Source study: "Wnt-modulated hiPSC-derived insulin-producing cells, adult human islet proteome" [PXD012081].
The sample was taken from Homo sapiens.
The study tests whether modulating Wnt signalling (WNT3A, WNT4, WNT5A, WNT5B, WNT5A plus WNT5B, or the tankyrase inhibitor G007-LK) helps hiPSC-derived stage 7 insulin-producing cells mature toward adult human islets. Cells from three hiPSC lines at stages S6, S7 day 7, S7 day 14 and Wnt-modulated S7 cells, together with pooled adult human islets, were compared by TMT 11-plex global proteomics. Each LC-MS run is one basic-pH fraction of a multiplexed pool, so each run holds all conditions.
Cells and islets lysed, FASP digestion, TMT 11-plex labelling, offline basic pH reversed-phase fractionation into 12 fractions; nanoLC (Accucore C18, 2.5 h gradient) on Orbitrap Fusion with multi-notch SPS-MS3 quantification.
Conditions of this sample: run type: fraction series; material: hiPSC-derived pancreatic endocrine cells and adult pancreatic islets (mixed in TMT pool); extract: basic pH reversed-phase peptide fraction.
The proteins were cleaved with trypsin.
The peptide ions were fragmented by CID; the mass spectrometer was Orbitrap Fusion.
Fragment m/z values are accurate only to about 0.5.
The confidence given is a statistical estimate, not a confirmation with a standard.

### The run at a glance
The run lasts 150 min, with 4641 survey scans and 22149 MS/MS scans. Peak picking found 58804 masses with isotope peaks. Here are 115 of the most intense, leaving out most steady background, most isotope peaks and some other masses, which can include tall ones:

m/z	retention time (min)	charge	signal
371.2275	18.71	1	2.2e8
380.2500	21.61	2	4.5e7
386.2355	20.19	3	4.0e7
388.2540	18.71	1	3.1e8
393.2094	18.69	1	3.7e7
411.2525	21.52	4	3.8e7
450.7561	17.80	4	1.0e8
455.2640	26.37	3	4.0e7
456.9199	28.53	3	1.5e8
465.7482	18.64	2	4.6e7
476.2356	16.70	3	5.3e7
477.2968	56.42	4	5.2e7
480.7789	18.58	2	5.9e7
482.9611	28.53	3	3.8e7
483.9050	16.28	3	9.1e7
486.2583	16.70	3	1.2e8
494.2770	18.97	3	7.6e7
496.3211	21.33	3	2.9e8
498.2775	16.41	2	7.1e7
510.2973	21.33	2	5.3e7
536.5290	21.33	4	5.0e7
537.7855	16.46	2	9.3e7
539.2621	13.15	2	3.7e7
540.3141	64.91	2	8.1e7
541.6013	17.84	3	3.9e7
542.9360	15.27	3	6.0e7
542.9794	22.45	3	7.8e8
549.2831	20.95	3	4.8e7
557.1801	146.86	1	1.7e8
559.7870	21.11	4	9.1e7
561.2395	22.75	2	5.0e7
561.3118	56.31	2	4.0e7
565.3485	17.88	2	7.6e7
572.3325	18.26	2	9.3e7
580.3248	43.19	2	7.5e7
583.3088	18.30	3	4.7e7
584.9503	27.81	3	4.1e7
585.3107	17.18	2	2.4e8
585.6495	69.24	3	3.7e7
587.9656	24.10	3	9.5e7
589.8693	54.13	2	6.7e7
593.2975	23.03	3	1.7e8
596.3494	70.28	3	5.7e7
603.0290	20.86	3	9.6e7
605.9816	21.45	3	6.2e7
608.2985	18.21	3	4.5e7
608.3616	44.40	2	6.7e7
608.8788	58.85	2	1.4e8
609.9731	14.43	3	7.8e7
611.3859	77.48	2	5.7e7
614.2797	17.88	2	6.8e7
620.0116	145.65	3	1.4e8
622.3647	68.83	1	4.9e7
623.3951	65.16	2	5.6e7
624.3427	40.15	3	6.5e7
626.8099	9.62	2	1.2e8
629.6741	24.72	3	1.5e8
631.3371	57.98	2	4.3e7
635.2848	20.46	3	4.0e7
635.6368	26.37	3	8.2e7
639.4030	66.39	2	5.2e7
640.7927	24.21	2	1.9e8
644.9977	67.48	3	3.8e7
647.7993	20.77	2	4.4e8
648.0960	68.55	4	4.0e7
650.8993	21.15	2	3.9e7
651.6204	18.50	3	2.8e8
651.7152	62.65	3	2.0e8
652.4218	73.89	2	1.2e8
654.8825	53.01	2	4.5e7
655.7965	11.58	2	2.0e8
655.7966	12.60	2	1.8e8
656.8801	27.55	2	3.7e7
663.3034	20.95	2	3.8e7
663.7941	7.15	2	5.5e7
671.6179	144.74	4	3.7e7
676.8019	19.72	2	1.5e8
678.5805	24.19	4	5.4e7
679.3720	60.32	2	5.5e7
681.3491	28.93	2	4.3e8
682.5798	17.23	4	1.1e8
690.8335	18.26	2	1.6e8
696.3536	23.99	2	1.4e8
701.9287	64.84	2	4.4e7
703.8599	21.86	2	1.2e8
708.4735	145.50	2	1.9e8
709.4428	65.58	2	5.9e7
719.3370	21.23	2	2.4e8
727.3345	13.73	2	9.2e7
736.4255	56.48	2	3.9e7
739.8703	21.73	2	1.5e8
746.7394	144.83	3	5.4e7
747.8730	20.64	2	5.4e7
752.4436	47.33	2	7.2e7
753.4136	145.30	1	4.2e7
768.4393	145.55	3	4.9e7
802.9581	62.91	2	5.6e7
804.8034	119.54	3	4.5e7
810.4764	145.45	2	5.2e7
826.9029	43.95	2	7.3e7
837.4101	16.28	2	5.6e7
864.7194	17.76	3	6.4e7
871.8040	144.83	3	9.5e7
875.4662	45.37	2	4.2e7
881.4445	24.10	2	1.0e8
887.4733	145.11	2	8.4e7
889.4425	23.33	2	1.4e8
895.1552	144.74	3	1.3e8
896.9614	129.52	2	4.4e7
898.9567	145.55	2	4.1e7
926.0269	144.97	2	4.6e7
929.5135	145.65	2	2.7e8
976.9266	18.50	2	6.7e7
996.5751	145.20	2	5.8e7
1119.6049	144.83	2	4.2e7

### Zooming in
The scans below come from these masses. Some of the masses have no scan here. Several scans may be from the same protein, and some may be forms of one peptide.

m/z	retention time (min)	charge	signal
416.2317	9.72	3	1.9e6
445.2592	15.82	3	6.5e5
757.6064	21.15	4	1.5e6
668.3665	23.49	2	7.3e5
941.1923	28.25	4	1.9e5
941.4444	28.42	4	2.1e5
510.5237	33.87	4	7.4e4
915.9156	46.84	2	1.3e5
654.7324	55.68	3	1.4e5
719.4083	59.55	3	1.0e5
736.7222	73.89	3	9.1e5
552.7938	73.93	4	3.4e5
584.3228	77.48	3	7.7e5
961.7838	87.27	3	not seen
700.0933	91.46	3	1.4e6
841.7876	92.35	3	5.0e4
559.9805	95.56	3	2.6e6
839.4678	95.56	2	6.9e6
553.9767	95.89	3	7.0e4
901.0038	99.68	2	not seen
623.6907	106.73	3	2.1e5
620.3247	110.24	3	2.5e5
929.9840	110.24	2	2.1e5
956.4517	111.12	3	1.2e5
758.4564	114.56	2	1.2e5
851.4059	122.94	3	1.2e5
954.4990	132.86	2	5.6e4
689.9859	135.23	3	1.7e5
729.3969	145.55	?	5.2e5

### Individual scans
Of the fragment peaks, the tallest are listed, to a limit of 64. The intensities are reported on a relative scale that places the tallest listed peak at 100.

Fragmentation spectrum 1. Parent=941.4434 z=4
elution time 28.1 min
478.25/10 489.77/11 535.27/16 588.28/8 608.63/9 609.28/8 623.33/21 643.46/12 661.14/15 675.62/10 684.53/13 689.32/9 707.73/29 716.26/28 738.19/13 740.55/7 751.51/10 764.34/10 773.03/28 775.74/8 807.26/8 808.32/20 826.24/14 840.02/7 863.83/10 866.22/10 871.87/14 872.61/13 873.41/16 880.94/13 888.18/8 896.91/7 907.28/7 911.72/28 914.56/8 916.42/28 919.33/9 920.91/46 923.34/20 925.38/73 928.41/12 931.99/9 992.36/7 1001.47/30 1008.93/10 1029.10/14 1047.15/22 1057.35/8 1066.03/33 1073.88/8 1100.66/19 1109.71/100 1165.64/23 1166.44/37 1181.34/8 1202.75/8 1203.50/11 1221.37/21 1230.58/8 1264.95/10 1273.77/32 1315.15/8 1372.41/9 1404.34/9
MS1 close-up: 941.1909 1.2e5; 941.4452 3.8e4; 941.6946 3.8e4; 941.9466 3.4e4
Plausible peptides: {"[+229.1629]-ETQTHENM[+15.9949]SQLSEEEQNK[+229.1629]DYQDC[+57.0215]SK[+229.1629] picked at isotope +1": 0.99}
Identified fragments: b6++ (478.25); b7++ (535.27); b3 (588.28); b8++ (608.63); y3 (623.33); b4 (689.32); b10++ (716.26); y4 (738.19); y8++ (751.51); b11++ (773.03); b12-H2O++ (807.26); b5-H2O or y9++ (808.32); b5 (826.24); y5 (866.22); b13-H2O++ (871.87); b13++ (880.94); y12-H2O++ (992.36); b21+++ (1008.93); y13++ (1066.03); b16++ (1073.88); y14++ (1109.71); y15++ (1166.44); y16++ (1230.58); y17++ (1273.77); y19++ (1404.34)

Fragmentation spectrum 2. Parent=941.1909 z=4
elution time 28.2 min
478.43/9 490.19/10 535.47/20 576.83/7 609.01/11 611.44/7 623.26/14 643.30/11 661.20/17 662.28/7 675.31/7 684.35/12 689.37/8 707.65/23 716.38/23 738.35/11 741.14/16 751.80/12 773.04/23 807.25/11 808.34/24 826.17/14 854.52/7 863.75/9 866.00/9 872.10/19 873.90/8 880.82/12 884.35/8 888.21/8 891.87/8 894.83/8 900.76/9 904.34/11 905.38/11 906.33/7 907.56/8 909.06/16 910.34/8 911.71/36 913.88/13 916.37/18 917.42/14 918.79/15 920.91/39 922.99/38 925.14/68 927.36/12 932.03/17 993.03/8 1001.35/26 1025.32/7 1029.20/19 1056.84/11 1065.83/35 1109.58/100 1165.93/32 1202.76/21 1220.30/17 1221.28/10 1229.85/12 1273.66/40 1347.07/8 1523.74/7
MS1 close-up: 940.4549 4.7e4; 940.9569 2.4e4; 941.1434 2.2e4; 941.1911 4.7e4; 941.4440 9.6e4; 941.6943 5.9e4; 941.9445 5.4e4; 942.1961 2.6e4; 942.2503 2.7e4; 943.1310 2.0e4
Plausible peptides: {"[+229.1629]-ETQTHENM[+15.9949]SQLSEEEQNK[+229.1629]DYQDC[+57.0215]SK[+229.1629]": 0.99}
Identified fragments: b6++ (478.43); b7++ (535.47); b8++ (609.01); y3 (623.26); b4 (689.37); b10++ (716.38); y4 (738.35); b11++ (773.04); b5-H2O or y9++ (808.34); b13-H2O++ (872.10); b13++ (880.82); b19+++ (911.71); y21+++ (1025.32); y13++ (1065.83); y14++ (1109.58); y15++ (1165.93); y17++ (1273.66); y18++ (1347.07)

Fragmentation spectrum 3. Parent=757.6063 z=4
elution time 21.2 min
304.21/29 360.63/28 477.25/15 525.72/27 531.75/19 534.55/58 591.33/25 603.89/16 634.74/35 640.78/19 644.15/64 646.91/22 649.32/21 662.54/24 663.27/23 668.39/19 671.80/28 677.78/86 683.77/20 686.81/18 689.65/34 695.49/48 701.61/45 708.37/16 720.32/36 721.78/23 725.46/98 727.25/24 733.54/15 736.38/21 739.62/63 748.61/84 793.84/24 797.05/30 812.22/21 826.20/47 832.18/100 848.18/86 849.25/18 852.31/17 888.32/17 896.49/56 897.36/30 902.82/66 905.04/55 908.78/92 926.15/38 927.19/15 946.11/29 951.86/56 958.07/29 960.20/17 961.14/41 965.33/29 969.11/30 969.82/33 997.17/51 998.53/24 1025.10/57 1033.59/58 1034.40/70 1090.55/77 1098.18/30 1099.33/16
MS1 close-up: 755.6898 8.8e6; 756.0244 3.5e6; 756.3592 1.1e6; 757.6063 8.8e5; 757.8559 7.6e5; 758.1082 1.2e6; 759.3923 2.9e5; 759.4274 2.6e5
Plausible peptides: {"[+229.1629]-SC[+57.0215]NEQIEESEK[+229.1629]HTANYDTEER": 0.99}
Identified fragments: y2 (304.21); b2 (477.25); y11+++ (531.75); b12+++ (644.15); y5 (649.32); b13+++ (677.78); y15+++ (689.65); b4 (720.32); b16+++ (793.84); y11++ (797.05); y6 (812.22); b17+++ (832.18); b5 (848.18); b5 isotope (849.25); y13++ (905.04); b19+++ (908.78); y7 (926.15); y7 isotope (927.19); b20+++ (951.86); b6 (961.14); b12++ (965.33); y14++ (969.82); y8 (997.17); y15++ (1034.40); y16++ (1090.55); y9 (1098.18); y9 isotope (1099.33)

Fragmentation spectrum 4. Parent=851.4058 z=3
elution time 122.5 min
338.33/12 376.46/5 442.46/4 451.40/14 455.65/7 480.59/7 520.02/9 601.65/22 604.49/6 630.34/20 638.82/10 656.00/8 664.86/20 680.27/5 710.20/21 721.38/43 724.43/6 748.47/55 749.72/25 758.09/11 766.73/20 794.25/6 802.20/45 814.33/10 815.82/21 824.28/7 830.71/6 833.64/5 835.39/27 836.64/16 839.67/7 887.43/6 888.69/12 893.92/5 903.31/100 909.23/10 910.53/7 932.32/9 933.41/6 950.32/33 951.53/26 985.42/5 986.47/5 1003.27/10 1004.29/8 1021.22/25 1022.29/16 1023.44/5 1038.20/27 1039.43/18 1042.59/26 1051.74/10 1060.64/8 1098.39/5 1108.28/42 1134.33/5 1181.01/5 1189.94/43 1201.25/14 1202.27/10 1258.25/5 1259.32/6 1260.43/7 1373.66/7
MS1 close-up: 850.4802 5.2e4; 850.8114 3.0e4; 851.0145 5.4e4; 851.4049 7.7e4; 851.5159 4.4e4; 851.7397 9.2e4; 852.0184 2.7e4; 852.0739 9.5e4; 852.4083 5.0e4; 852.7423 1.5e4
Plausible peptides: {"[+229.1629]-YSPM[+15.9949]NAEYGC[+57.0215]LADSPSLLYR": 0.99}
Identified fragments: y11-H2O++ (638.82); b10++ (710.20); y6 (748.47); y13++ (758.09); b11++ (766.73); b12++ (802.20); y7 (835.39); b14-H2O++ (893.92); b14++ (903.31); b6 (909.23); y8-H2O (932.32); y8 (950.32); y9-H2O (1003.27); y9 or b7-NH3 (1021.22); b7 (1038.20); b17-H2O++ (1042.59); b17++ (1051.74); b18++ (1108.28); y10 (1134.33); b19++ (1189.94); b8 (1201.25); b8 isotope (1202.27); b9 (1258.25)

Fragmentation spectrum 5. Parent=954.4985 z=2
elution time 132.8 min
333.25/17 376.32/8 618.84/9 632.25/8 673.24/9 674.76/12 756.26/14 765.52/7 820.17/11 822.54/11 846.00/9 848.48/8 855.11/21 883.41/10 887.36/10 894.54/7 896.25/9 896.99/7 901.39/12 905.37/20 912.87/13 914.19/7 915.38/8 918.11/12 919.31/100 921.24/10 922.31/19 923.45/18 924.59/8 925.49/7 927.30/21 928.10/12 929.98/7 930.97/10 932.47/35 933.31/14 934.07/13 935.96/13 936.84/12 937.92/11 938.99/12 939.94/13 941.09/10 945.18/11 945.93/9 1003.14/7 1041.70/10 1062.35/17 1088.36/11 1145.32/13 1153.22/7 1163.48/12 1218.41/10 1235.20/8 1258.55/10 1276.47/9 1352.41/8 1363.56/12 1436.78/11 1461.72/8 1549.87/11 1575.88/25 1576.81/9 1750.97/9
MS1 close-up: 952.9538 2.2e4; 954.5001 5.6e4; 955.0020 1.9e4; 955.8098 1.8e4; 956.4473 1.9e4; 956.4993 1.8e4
Plausible peptides: {"[+229.1629]-ELSNFELTLSPDGTR": 0.98}
Identified fragments: y3 (333.25); y6 (632.25); b4 (673.24); b5 (820.17); a6 (921.24); b6-NH3 (932.47); b6-NH3 isotope (933.31); b7 (1062.35); y10 (1088.36); b8 (1163.48); y11-NH3 (1218.41); b9-H2O (1258.55); b9 (1276.47); b10 (1363.56); y13 (1436.78); y14 (1549.87); b12 (1575.88); b12 isotope (1576.81)

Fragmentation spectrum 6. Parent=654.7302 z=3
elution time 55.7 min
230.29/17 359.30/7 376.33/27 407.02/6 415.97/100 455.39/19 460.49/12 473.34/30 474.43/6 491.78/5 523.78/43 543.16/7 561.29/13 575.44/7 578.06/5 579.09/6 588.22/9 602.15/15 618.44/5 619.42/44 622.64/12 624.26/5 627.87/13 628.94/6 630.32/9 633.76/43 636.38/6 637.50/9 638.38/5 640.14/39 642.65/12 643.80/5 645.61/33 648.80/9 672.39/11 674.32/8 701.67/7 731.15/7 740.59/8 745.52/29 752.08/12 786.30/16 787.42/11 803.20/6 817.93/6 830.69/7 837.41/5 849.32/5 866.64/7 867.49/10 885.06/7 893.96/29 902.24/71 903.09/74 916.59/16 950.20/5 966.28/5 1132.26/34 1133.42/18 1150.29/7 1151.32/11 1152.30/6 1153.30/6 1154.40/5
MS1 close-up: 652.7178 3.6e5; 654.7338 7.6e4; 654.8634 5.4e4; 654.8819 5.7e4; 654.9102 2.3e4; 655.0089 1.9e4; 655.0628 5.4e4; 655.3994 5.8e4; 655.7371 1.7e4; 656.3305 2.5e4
Plausible peptides: {"[+229.1629]-TETIIETDK[+229.1629]PK[+229.1629]": 0.99}
Identified fragments: y1-NH3 (359.30); y1 (376.33); y3++ (415.97); y2-H2O (455.39); y2 (473.34); y2 isotope (474.43); y5++ (523.78); b3 (561.29); y6++ (588.22); parent-H2O+++ (648.80); b4 (674.32); y8++ (701.67); b9++ (745.52); y9++ (752.08); y3 (830.69); b6 (916.59)

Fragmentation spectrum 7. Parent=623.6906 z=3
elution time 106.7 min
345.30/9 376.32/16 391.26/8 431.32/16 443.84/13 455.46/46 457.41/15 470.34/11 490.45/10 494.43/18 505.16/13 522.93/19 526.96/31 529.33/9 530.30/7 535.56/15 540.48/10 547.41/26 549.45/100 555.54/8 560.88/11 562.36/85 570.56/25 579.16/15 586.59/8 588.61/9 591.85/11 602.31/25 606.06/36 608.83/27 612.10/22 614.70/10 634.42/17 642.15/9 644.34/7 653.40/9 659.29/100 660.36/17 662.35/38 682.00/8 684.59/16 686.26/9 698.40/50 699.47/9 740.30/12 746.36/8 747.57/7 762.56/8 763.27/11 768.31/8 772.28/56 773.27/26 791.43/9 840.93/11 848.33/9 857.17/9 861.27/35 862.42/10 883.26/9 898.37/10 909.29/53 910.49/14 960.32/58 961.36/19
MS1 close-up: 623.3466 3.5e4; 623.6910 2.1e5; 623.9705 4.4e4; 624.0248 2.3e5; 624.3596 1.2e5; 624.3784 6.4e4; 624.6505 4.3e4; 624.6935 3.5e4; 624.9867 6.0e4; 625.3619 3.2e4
Plausible peptides: {"[+229.1629]-NLIQYVHLGQEGIR": 0.99}
Identified fragments: y3 (345.30); y10+++ (391.26); y8++ (455.46); b7++ (549.45); y10++ (586.59); y5 (602.31); b8++ (606.06); b9++ (634.42); y6 (659.29); y6 isotope (660.36); b4 or b10++ (698.40); y13++ or b11++ (763.27); y7 (772.28); y7 isotope (773.27); b12++ (791.43); b5 (861.27); b5 isotope (862.42); y8 (909.29); y8 isotope (910.49); b6 (960.32); b6 isotope (961.36)

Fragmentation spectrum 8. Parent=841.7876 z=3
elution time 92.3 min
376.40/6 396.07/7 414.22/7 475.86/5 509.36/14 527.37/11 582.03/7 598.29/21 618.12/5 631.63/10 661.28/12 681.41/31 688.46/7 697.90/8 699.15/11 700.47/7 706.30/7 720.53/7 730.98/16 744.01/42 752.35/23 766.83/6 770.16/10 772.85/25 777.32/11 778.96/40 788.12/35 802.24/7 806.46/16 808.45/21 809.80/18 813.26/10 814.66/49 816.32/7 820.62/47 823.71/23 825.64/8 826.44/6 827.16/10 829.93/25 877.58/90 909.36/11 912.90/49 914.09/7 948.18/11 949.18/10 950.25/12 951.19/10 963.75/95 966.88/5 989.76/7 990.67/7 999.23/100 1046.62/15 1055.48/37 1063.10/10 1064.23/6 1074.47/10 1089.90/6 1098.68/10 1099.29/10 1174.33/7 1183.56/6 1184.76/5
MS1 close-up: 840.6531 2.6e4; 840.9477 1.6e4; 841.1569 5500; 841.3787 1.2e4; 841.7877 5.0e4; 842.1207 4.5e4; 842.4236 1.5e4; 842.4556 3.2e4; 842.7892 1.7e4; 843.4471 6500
Plausible peptides: {"[+42.0106]-M[+15.9949]HSLATAAPVPTTLAQVDREK[+229.1629]": 0.99}
Identified fragments: y1 (376.40); b3-H2O (396.07); b3 (414.22); b4-H2O (509.36); b4 (527.37); b5 (598.29); y3 (661.28); b6-H2O (681.41); b6 (699.15); y11++ (744.01); b7-H2O or b15-H2O++ (752.35); y20+++ (778.96); y14++ (877.58); y15++ (912.90); y16++ (963.75); y17++ (999.23); y18-H2O++ (1046.62); y18++ (1055.48); y7 or b20++ (1074.47); y19++ (1099.29)

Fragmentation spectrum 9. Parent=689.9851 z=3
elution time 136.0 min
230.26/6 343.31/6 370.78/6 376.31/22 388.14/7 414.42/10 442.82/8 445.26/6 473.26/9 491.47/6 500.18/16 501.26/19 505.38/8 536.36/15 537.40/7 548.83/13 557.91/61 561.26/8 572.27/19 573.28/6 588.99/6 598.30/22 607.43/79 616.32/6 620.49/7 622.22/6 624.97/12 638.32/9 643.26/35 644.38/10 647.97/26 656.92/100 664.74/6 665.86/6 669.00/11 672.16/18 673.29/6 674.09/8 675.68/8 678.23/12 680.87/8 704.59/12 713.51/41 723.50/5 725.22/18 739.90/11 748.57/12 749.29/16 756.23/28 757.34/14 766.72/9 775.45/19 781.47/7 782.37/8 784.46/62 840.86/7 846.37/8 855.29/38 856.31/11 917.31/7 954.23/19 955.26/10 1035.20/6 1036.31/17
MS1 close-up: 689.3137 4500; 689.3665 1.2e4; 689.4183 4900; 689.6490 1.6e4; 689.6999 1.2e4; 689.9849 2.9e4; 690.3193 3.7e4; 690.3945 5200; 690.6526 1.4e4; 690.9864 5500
Plausible peptides: none found

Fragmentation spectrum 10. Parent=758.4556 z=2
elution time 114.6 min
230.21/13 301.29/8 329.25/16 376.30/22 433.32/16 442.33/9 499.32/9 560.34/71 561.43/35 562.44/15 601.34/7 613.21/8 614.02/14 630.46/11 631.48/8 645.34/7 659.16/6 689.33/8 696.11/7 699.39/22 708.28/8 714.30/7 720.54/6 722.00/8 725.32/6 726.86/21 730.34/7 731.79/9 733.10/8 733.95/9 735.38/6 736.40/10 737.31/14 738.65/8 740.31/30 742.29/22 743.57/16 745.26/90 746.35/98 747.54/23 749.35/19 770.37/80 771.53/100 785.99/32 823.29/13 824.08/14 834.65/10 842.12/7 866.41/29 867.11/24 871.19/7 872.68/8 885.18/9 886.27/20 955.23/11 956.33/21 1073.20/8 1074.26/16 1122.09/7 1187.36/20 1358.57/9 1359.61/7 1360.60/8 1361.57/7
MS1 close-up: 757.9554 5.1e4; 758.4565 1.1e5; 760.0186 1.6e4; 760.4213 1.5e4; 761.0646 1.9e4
Plausible peptides: no reliable match

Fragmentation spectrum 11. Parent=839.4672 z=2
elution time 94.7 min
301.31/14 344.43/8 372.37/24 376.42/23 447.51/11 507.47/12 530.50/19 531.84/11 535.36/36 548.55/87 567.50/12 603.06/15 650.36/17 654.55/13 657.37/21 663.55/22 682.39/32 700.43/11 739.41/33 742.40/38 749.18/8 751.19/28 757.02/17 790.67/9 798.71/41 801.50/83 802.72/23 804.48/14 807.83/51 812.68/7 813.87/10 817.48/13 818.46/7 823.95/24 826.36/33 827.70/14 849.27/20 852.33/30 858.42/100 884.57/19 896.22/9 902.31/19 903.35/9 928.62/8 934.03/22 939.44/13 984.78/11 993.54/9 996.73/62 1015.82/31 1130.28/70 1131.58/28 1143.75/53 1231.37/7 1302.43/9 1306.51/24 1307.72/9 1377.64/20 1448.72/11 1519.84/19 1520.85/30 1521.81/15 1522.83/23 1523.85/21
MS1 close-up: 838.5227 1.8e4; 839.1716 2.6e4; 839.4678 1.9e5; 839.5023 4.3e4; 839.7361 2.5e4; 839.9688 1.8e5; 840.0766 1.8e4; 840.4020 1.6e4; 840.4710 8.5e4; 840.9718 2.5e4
Plausible peptides: {"[+229.1629]-AAYFGIYDTAK[+229.1629]": 0.99}
Identified fragments: b1 (301.31); a2 (344.43); b2 (372.37); y1 (376.42); y2 (447.51); a3 (507.47); y3-H2O (530.50); b3 (535.36); y3 (548.55); a4 (654.55); y4 (663.55); b4 (682.39); b5 (739.41); y5 (826.36); y6 (939.44); y7 (996.73); b7 (1015.82); y8 (1143.75); y10 (1377.64)

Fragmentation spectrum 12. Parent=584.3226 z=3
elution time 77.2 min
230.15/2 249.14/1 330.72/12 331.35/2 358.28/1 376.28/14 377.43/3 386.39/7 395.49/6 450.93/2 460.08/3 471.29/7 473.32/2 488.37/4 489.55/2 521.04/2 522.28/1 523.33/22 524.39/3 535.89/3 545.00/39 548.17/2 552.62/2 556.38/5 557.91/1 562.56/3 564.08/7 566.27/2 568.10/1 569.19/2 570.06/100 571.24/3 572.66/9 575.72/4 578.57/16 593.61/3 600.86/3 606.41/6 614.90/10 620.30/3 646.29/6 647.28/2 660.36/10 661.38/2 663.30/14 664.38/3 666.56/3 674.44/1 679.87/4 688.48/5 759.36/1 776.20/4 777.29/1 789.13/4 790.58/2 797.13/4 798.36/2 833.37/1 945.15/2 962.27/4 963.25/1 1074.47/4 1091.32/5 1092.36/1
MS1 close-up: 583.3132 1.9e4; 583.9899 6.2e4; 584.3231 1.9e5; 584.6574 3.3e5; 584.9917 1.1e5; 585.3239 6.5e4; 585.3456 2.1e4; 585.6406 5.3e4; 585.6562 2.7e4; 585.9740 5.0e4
Plausible peptides: not identified

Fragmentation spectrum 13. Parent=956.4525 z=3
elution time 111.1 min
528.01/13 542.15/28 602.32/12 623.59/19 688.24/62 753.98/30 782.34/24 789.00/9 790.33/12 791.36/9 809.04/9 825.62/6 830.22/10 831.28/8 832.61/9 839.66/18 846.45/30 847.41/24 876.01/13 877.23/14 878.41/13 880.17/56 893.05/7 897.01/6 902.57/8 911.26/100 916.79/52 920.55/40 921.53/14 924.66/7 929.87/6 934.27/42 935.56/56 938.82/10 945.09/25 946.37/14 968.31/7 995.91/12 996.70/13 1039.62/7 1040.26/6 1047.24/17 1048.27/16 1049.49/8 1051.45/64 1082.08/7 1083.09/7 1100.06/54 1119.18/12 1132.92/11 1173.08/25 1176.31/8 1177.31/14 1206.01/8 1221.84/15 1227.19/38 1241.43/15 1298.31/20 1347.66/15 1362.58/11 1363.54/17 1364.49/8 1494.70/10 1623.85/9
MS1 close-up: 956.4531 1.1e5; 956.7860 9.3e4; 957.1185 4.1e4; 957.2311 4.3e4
Plausible peptides: {"[+229.1629]-QEDVEDHYEMGEELGSGQFAIVR": 0.99}
Identified fragments: b9++ (688.24); y7 (790.33); b5 (830.22); b12++ (846.45); y8 (877.23); y16++ (893.05); b13++ (911.26); y9 (934.27); b6 (945.09); b15++ (995.91); b16++ (1039.62); y10 (1047.24); b7 (1082.08); y11 (1176.31); b8-H2O (1227.19); y13 (1362.58)

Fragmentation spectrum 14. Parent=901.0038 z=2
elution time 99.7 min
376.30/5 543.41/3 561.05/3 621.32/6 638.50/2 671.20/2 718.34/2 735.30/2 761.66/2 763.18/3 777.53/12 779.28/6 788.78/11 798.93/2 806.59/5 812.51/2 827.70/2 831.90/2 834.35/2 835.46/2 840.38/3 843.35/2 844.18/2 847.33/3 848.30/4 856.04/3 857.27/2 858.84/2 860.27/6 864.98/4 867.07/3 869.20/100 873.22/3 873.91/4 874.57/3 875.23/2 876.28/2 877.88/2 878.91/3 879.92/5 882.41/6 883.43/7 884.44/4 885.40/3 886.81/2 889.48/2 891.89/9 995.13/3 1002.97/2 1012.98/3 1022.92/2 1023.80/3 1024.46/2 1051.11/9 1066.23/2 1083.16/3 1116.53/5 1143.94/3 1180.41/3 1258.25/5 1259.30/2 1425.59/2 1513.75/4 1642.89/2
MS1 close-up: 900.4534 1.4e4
Plausible peptides: {"[+229.1629]-LYDLNM[+15.9949]PAYVK[+229.1629]": 0.90}
Identified fragments: y1 (376.30); y3 (638.50); y5 (806.59); b5 (848.30); parent-H2O++ (891.89); b10 (1425.59)

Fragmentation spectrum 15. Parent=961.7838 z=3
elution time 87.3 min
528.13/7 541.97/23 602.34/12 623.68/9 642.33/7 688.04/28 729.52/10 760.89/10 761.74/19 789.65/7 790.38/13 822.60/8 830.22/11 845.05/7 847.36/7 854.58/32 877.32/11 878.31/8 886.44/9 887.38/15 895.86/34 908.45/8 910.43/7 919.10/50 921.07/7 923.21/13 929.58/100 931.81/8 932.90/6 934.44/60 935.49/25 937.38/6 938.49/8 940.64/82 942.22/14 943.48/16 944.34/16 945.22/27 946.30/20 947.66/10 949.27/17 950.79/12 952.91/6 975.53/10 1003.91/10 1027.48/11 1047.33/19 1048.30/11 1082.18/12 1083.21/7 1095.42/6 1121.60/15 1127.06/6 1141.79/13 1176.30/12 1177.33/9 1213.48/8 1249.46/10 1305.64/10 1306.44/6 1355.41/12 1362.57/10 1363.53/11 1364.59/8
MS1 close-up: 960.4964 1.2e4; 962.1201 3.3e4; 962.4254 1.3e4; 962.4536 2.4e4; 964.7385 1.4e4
Compared with scan 13, this peptide measures about 15.99 Da heavier. The peaks in common include scan 13's b5, b6, b7, y7, y8, y9 and y13. Shifted by that mass, divided by the ion's charge: scan 13's b12++ to 854.58, b13++ to 919.10, b15++ to 1003.91.
Plausible peptides: {"[+229.1629]-QEDVEDHYEM[+15.9949]GEELGSGQFAIVR": 0.99}
Identified fragments: b7++ (541.97); b3 (602.34); b11++ (789.65); y7 (790.38); b5 (830.22); b12++ (854.58); y8 (877.32); y8 isotope (878.31); b13++ (919.10); y9 (934.44); y9 isotope (935.49); b6 (945.22); b6 isotope (946.30); b14++ (975.53); b15++ (1003.91); y18++ (1027.48); y10 or b16++ (1047.33); b7 (1082.18); b7 isotope (1083.21); y20++ (1141.79); b19++ (1213.48); b20++ (1249.46); y12 or b21++ (1305.64); b22++ (1355.41); y13 (1362.57); y13 isotope (1363.53)

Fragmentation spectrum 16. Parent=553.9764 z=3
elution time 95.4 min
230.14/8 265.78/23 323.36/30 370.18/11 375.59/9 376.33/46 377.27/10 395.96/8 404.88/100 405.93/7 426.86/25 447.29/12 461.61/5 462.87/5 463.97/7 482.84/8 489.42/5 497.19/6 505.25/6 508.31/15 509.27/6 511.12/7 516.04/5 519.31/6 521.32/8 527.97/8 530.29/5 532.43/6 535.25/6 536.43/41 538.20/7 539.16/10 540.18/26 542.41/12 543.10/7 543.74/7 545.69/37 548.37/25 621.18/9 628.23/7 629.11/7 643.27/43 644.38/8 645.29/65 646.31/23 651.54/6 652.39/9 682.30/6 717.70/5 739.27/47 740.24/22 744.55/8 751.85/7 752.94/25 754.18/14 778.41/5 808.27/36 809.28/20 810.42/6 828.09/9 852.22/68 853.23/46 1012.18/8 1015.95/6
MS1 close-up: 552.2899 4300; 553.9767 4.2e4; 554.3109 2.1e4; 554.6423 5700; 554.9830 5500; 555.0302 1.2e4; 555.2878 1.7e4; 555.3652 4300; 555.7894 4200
Compared with scan 11, the neutral mass is about 18.01 Da lighter. Shared peaks include that scan's b3, b4, b5, y1, y2 and y3. Shifted by that mass: scan 11's y4 to 645.29, y5 to 808.27.
Plausible peptides: {"[+229.1629]-AAYFGIYD[-18.0106]TAK[+229.1629]": 0.70, "[+229.1629]-AAYFGIYDT[-18.0106]AK[+229.1629]": 0.20}
Identified fragments (first sequence): y4++ (323.36); b5++ (370.18); y1 (376.33); y1 isotope (377.27); y5++ (404.88); b6++ (426.86); y2 (447.29); b7++ (508.31); y3-H2O (530.29); b3 (535.25); y3 (548.37); y4-NH3 (628.23); b10++ (643.27); y4 (645.29); y4 isotope (646.31); b4 (682.30); b5 (739.27); b5 isotope (740.24); y5 (808.27); y5 isotope (809.28); b6 (852.22); b6 isotope (853.23)

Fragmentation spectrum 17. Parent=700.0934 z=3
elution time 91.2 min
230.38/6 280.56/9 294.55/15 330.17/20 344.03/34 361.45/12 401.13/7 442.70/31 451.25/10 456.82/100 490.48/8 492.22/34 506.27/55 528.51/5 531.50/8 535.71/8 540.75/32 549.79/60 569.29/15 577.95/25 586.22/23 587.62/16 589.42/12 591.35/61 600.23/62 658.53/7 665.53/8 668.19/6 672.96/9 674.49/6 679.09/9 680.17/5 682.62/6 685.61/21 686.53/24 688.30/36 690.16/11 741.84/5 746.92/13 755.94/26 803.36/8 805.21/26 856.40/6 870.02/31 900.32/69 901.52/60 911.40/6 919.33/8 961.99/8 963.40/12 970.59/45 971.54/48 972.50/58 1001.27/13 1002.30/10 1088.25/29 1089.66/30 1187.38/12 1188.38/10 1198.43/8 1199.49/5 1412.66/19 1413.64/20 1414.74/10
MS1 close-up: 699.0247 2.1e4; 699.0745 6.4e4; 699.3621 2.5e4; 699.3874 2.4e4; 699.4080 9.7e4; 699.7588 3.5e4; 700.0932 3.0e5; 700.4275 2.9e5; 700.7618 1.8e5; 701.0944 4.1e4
Plausible peptides: {"[+229.1629]-K[+229.1629]VPQVSTPTLVEVSR": 0.99}
Identified fragments: b1++ (294.55); b2++ or y3-NH3 (344.03); y8++ (451.25); b5++ (506.27); y10-H2O++ (535.71); b6++ (549.79); y5 (589.42); b7++ (600.23); b2 (686.53); b10++ or y14++ (755.94); y7 (803.36); b11++ (805.21); b12++ (870.02); y8 (900.32); b4 (911.40); b13++ (919.33); y9 (1001.27); y9 isotope (1002.30); y10 (1088.25); y11 (1187.38); y11 isotope (1188.38); b7 (1198.43); b7 isotope (1199.49); y13 (1412.66); y13 isotope (1413.64)

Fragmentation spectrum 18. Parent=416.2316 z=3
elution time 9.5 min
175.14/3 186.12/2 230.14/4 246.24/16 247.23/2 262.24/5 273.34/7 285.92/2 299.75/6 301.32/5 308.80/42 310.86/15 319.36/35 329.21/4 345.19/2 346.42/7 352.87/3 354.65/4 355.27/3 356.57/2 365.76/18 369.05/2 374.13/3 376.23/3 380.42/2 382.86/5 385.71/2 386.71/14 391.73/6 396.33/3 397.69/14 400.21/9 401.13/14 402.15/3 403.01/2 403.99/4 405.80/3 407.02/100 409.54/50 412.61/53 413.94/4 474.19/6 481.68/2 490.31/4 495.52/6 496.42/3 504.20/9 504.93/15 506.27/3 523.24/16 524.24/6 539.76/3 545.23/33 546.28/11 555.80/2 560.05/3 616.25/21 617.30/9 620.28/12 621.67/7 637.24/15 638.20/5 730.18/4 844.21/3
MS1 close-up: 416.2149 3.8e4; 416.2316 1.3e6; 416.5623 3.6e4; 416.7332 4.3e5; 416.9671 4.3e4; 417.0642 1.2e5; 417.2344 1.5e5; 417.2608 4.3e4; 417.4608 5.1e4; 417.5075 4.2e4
Plausible peptides: no reliable match

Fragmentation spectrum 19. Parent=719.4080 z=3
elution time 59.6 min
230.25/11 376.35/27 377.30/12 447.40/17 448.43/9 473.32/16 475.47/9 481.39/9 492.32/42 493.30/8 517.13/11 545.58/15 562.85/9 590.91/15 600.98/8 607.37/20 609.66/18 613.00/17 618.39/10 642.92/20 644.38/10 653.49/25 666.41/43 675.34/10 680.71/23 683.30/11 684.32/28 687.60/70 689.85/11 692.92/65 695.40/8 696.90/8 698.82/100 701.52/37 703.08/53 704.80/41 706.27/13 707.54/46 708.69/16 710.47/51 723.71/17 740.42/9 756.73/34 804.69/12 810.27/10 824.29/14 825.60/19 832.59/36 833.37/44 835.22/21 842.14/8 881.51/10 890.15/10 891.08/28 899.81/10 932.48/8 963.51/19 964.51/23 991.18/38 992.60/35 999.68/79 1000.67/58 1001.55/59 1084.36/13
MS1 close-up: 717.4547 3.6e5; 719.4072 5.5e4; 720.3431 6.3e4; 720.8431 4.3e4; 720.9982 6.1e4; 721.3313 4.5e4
Plausible peptides: {"[+229.1629]-FDGYLNQGANNK[+229.1629]K[+229.1629]": 0.90}
Identified fragments: y1 (376.35); y4++ (481.39); b2 (492.32); b2 isotope (493.30); y5++ (517.13); y6++ (545.58); b8++ (562.85); y7++ (609.66); y8++ (666.41); y10++ (804.69); b5 (825.60); y11++ (833.37)

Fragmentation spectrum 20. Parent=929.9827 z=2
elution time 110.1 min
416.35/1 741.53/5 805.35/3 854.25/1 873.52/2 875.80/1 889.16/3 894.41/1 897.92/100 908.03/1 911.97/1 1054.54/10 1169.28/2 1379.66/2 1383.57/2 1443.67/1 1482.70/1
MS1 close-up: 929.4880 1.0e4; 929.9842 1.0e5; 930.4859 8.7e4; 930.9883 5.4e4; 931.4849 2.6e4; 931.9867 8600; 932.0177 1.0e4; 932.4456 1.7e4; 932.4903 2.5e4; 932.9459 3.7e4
Plausible peptides: {"[+229.1629]-M[+15.9949]VTLDSIYFQPGSR": 0.90}
Identified fragments: y13++ (741.53); b5 (805.35); y9 (1054.54); b10 (1443.67)

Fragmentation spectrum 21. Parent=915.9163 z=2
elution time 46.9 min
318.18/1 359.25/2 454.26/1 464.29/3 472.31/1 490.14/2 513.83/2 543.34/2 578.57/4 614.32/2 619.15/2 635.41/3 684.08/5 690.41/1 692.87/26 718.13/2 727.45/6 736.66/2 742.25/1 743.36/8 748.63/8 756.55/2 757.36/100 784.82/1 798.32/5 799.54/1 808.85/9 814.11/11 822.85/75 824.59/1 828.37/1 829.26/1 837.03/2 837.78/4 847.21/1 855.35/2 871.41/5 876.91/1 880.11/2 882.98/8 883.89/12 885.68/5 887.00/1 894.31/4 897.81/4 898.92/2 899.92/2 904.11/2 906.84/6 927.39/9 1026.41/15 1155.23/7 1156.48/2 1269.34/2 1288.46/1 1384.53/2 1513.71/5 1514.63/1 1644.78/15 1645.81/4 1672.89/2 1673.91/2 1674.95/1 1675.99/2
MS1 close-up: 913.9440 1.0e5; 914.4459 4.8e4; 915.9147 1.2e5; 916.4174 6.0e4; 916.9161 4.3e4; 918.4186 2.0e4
Plausible peptides: {"[+229.1629]-SHC[+57.0215]IAEVENDEMPA": 0.99}
Identified fragments: b7++ (513.83); b3 (614.32); b9++ (635.41); b10++ (692.87); b4 (727.45); b11++ (757.36); b5 (798.32); b12++ (822.85); b13++ (871.41); parent-H2O++ (906.84); b6 (927.39); b7 (1026.41); b9 (1269.34); b10 (1384.53); b11 (1513.71); b12 (1644.78); b12 isotope (1645.81)

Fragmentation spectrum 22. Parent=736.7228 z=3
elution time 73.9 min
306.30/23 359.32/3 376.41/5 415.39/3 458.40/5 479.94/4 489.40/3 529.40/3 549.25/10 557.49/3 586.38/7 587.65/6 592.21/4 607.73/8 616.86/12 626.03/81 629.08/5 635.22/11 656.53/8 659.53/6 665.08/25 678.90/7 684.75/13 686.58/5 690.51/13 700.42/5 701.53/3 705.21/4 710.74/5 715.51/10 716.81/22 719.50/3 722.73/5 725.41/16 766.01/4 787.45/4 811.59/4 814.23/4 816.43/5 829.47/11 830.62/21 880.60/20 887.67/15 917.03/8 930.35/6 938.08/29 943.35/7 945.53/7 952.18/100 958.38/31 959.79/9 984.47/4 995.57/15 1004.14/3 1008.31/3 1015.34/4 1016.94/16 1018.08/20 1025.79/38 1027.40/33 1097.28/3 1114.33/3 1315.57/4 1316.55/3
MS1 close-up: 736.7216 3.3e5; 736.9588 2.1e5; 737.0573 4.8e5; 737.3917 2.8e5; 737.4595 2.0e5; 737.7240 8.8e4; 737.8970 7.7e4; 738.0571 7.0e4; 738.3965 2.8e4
Plausible peptides: {"[+229.1629]-K[+229.1629]IEEVRDAMENEMR": 0.99}
Identified fragments: y2 (306.30); b3++ (415.39); b4++ (479.94); b5++ (529.40); y4 (549.25); b1 (587.65); b6++ (607.73); y10-H2O++ (616.86); y10++ (626.03); b12+++ (635.22); b7++ (665.08); y11++ (690.51); b9++ (766.01); b3 (829.47); b10++ (830.62); y7 (880.60); b11++ (887.67); b12++ (952.18); b4 (958.38); y8 (995.57)

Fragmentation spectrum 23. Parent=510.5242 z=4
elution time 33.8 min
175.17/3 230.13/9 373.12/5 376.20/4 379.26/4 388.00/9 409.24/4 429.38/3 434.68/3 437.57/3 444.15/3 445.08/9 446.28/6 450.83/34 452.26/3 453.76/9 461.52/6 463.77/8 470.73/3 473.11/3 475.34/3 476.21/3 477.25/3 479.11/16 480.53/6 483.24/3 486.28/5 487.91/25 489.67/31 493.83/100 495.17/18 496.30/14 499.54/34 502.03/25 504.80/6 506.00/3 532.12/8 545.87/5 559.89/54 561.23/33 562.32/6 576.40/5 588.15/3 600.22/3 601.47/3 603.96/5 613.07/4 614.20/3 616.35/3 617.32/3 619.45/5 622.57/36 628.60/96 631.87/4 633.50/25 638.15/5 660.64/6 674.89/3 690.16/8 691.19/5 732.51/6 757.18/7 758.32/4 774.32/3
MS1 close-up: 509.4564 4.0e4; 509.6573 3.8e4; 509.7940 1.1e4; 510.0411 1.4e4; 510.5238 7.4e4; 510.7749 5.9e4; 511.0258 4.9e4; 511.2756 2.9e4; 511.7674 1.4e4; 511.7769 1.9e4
Plausible peptides: {"[+229.1629]-SEDEAK[+229.1629]FPTMNRR": 0.99}
Identified fragments: y6++ (388.00); y3 (445.08); y9+++ (450.83); y10+++ (493.83); b6++ (559.89); b3 (561.23); b3 isotope (562.32); b12+++ (622.57); b7++ (633.50); b4 (690.16); y6 (774.32)

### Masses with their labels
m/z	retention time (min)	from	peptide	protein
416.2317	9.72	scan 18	unlabelled	-
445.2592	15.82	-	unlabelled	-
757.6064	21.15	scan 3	[+229.1629]-SC[+57.0215]NEQIEESEK[+229.1629]HTANYDTEER	SCAF11
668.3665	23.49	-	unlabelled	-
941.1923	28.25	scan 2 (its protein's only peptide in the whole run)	[+229.1629]-ETQTHENM[+15.9949]SQLSEEEQNK[+229.1629]DYQDC[+57.0215]SK[+229.1629]	SLC4A1AP (rests on one peptide)
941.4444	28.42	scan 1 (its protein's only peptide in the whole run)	[+229.1629]-ETQTHENM[+15.9949]SQLSEEEQNK[+229.1629]DYQDC[+57.0215]SK[+229.1629] picked at isotope +1	SLC4A1AP (rests on one peptide)
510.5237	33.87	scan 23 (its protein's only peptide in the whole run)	[+229.1629]-SEDEAK[+229.1629]FPTMNRR	PRKCD (rests on one peptide)
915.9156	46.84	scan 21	[+229.1629]-SHC[+57.0215]IAEVENDEMPA	ALB
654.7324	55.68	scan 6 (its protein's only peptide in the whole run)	[+229.1629]-TETIIETDK[+229.1629]PK[+229.1629]	ARCN1 (rests on one peptide)
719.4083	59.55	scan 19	[+229.1629]-FDGYLNQGANNK[+229.1629]K[+229.1629]	SLC27A4
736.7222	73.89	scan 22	[+229.1629]-K[+229.1629]IEEVRDAMENEMR	IMMT
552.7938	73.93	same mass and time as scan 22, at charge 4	[+229.1629]-K[+229.1629]IEEVRDAMENEMR	IMMT
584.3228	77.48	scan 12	unlabelled	-
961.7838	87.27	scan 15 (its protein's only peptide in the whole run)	[+229.1629]-QEDVEDHYEM[+15.9949]GEELGSGQFAIVR	DAPK3 (rests on one peptide)
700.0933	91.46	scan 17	[+229.1629]-K[+229.1629]VPQVSTPTLVEVSR	ALB
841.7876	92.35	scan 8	[+42.0106]-M[+15.9949]HSLATAAPVPTTLAQVDREK[+229.1629]	CNOT9
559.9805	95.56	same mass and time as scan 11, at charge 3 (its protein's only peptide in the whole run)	[+229.1629]-AAYFGIYDTAK[+229.1629]	SLC25A5 (rests on one peptide)
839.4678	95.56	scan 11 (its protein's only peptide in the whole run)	[+229.1629]-AAYFGIYDTAK[+229.1629]	SLC25A5 (rests on one peptide)
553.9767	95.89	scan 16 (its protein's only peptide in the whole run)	[+229.1629]-AAYFGIYD[-18.0106]TAK[+229.1629] (site uncertain)	SLC25A5 (rests on one peptide)
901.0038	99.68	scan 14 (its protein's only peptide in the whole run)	[+229.1629]-LYDLNM[+15.9949]PAYVK[+229.1629]	NCK1 (rests on one peptide)
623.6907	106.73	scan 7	[+229.1629]-NLIQYVHLGQEGIR	FREM2
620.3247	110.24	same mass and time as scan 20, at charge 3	[+229.1629]-M[+15.9949]VTLDSIYFQPGSR	FREM2
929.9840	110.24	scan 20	[+229.1629]-M[+15.9949]VTLDSIYFQPGSR	FREM2
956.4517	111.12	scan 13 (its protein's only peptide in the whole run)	[+229.1629]-QEDVEDHYEMGEELGSGQFAIVR	DAPK3 (rests on one peptide)
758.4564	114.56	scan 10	unlabelled	-
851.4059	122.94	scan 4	[+229.1629]-YSPM[+15.9949]NAEYGC[+57.0215]LADSPSLLYR	FREM2
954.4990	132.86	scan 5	[+229.1629]-ELSNFELTLSPDGTR	FREM2
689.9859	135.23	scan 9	unlabelled	-
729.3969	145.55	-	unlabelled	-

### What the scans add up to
- Scans 4, 5, 7 and 20: 4 peptides of FRAS1-related extracellular matrix protein 2 (FREM2, Q5SZK8). These scans cover residues 1378-1391, 2464-2477, 2560-2574 and 2930-2949 of its 3169 residues.
- Scans 17 and 21: 2 peptides of Albumin (ALB, P02768). These scans cover residues 311-324 and 438-452 of its 609 residues.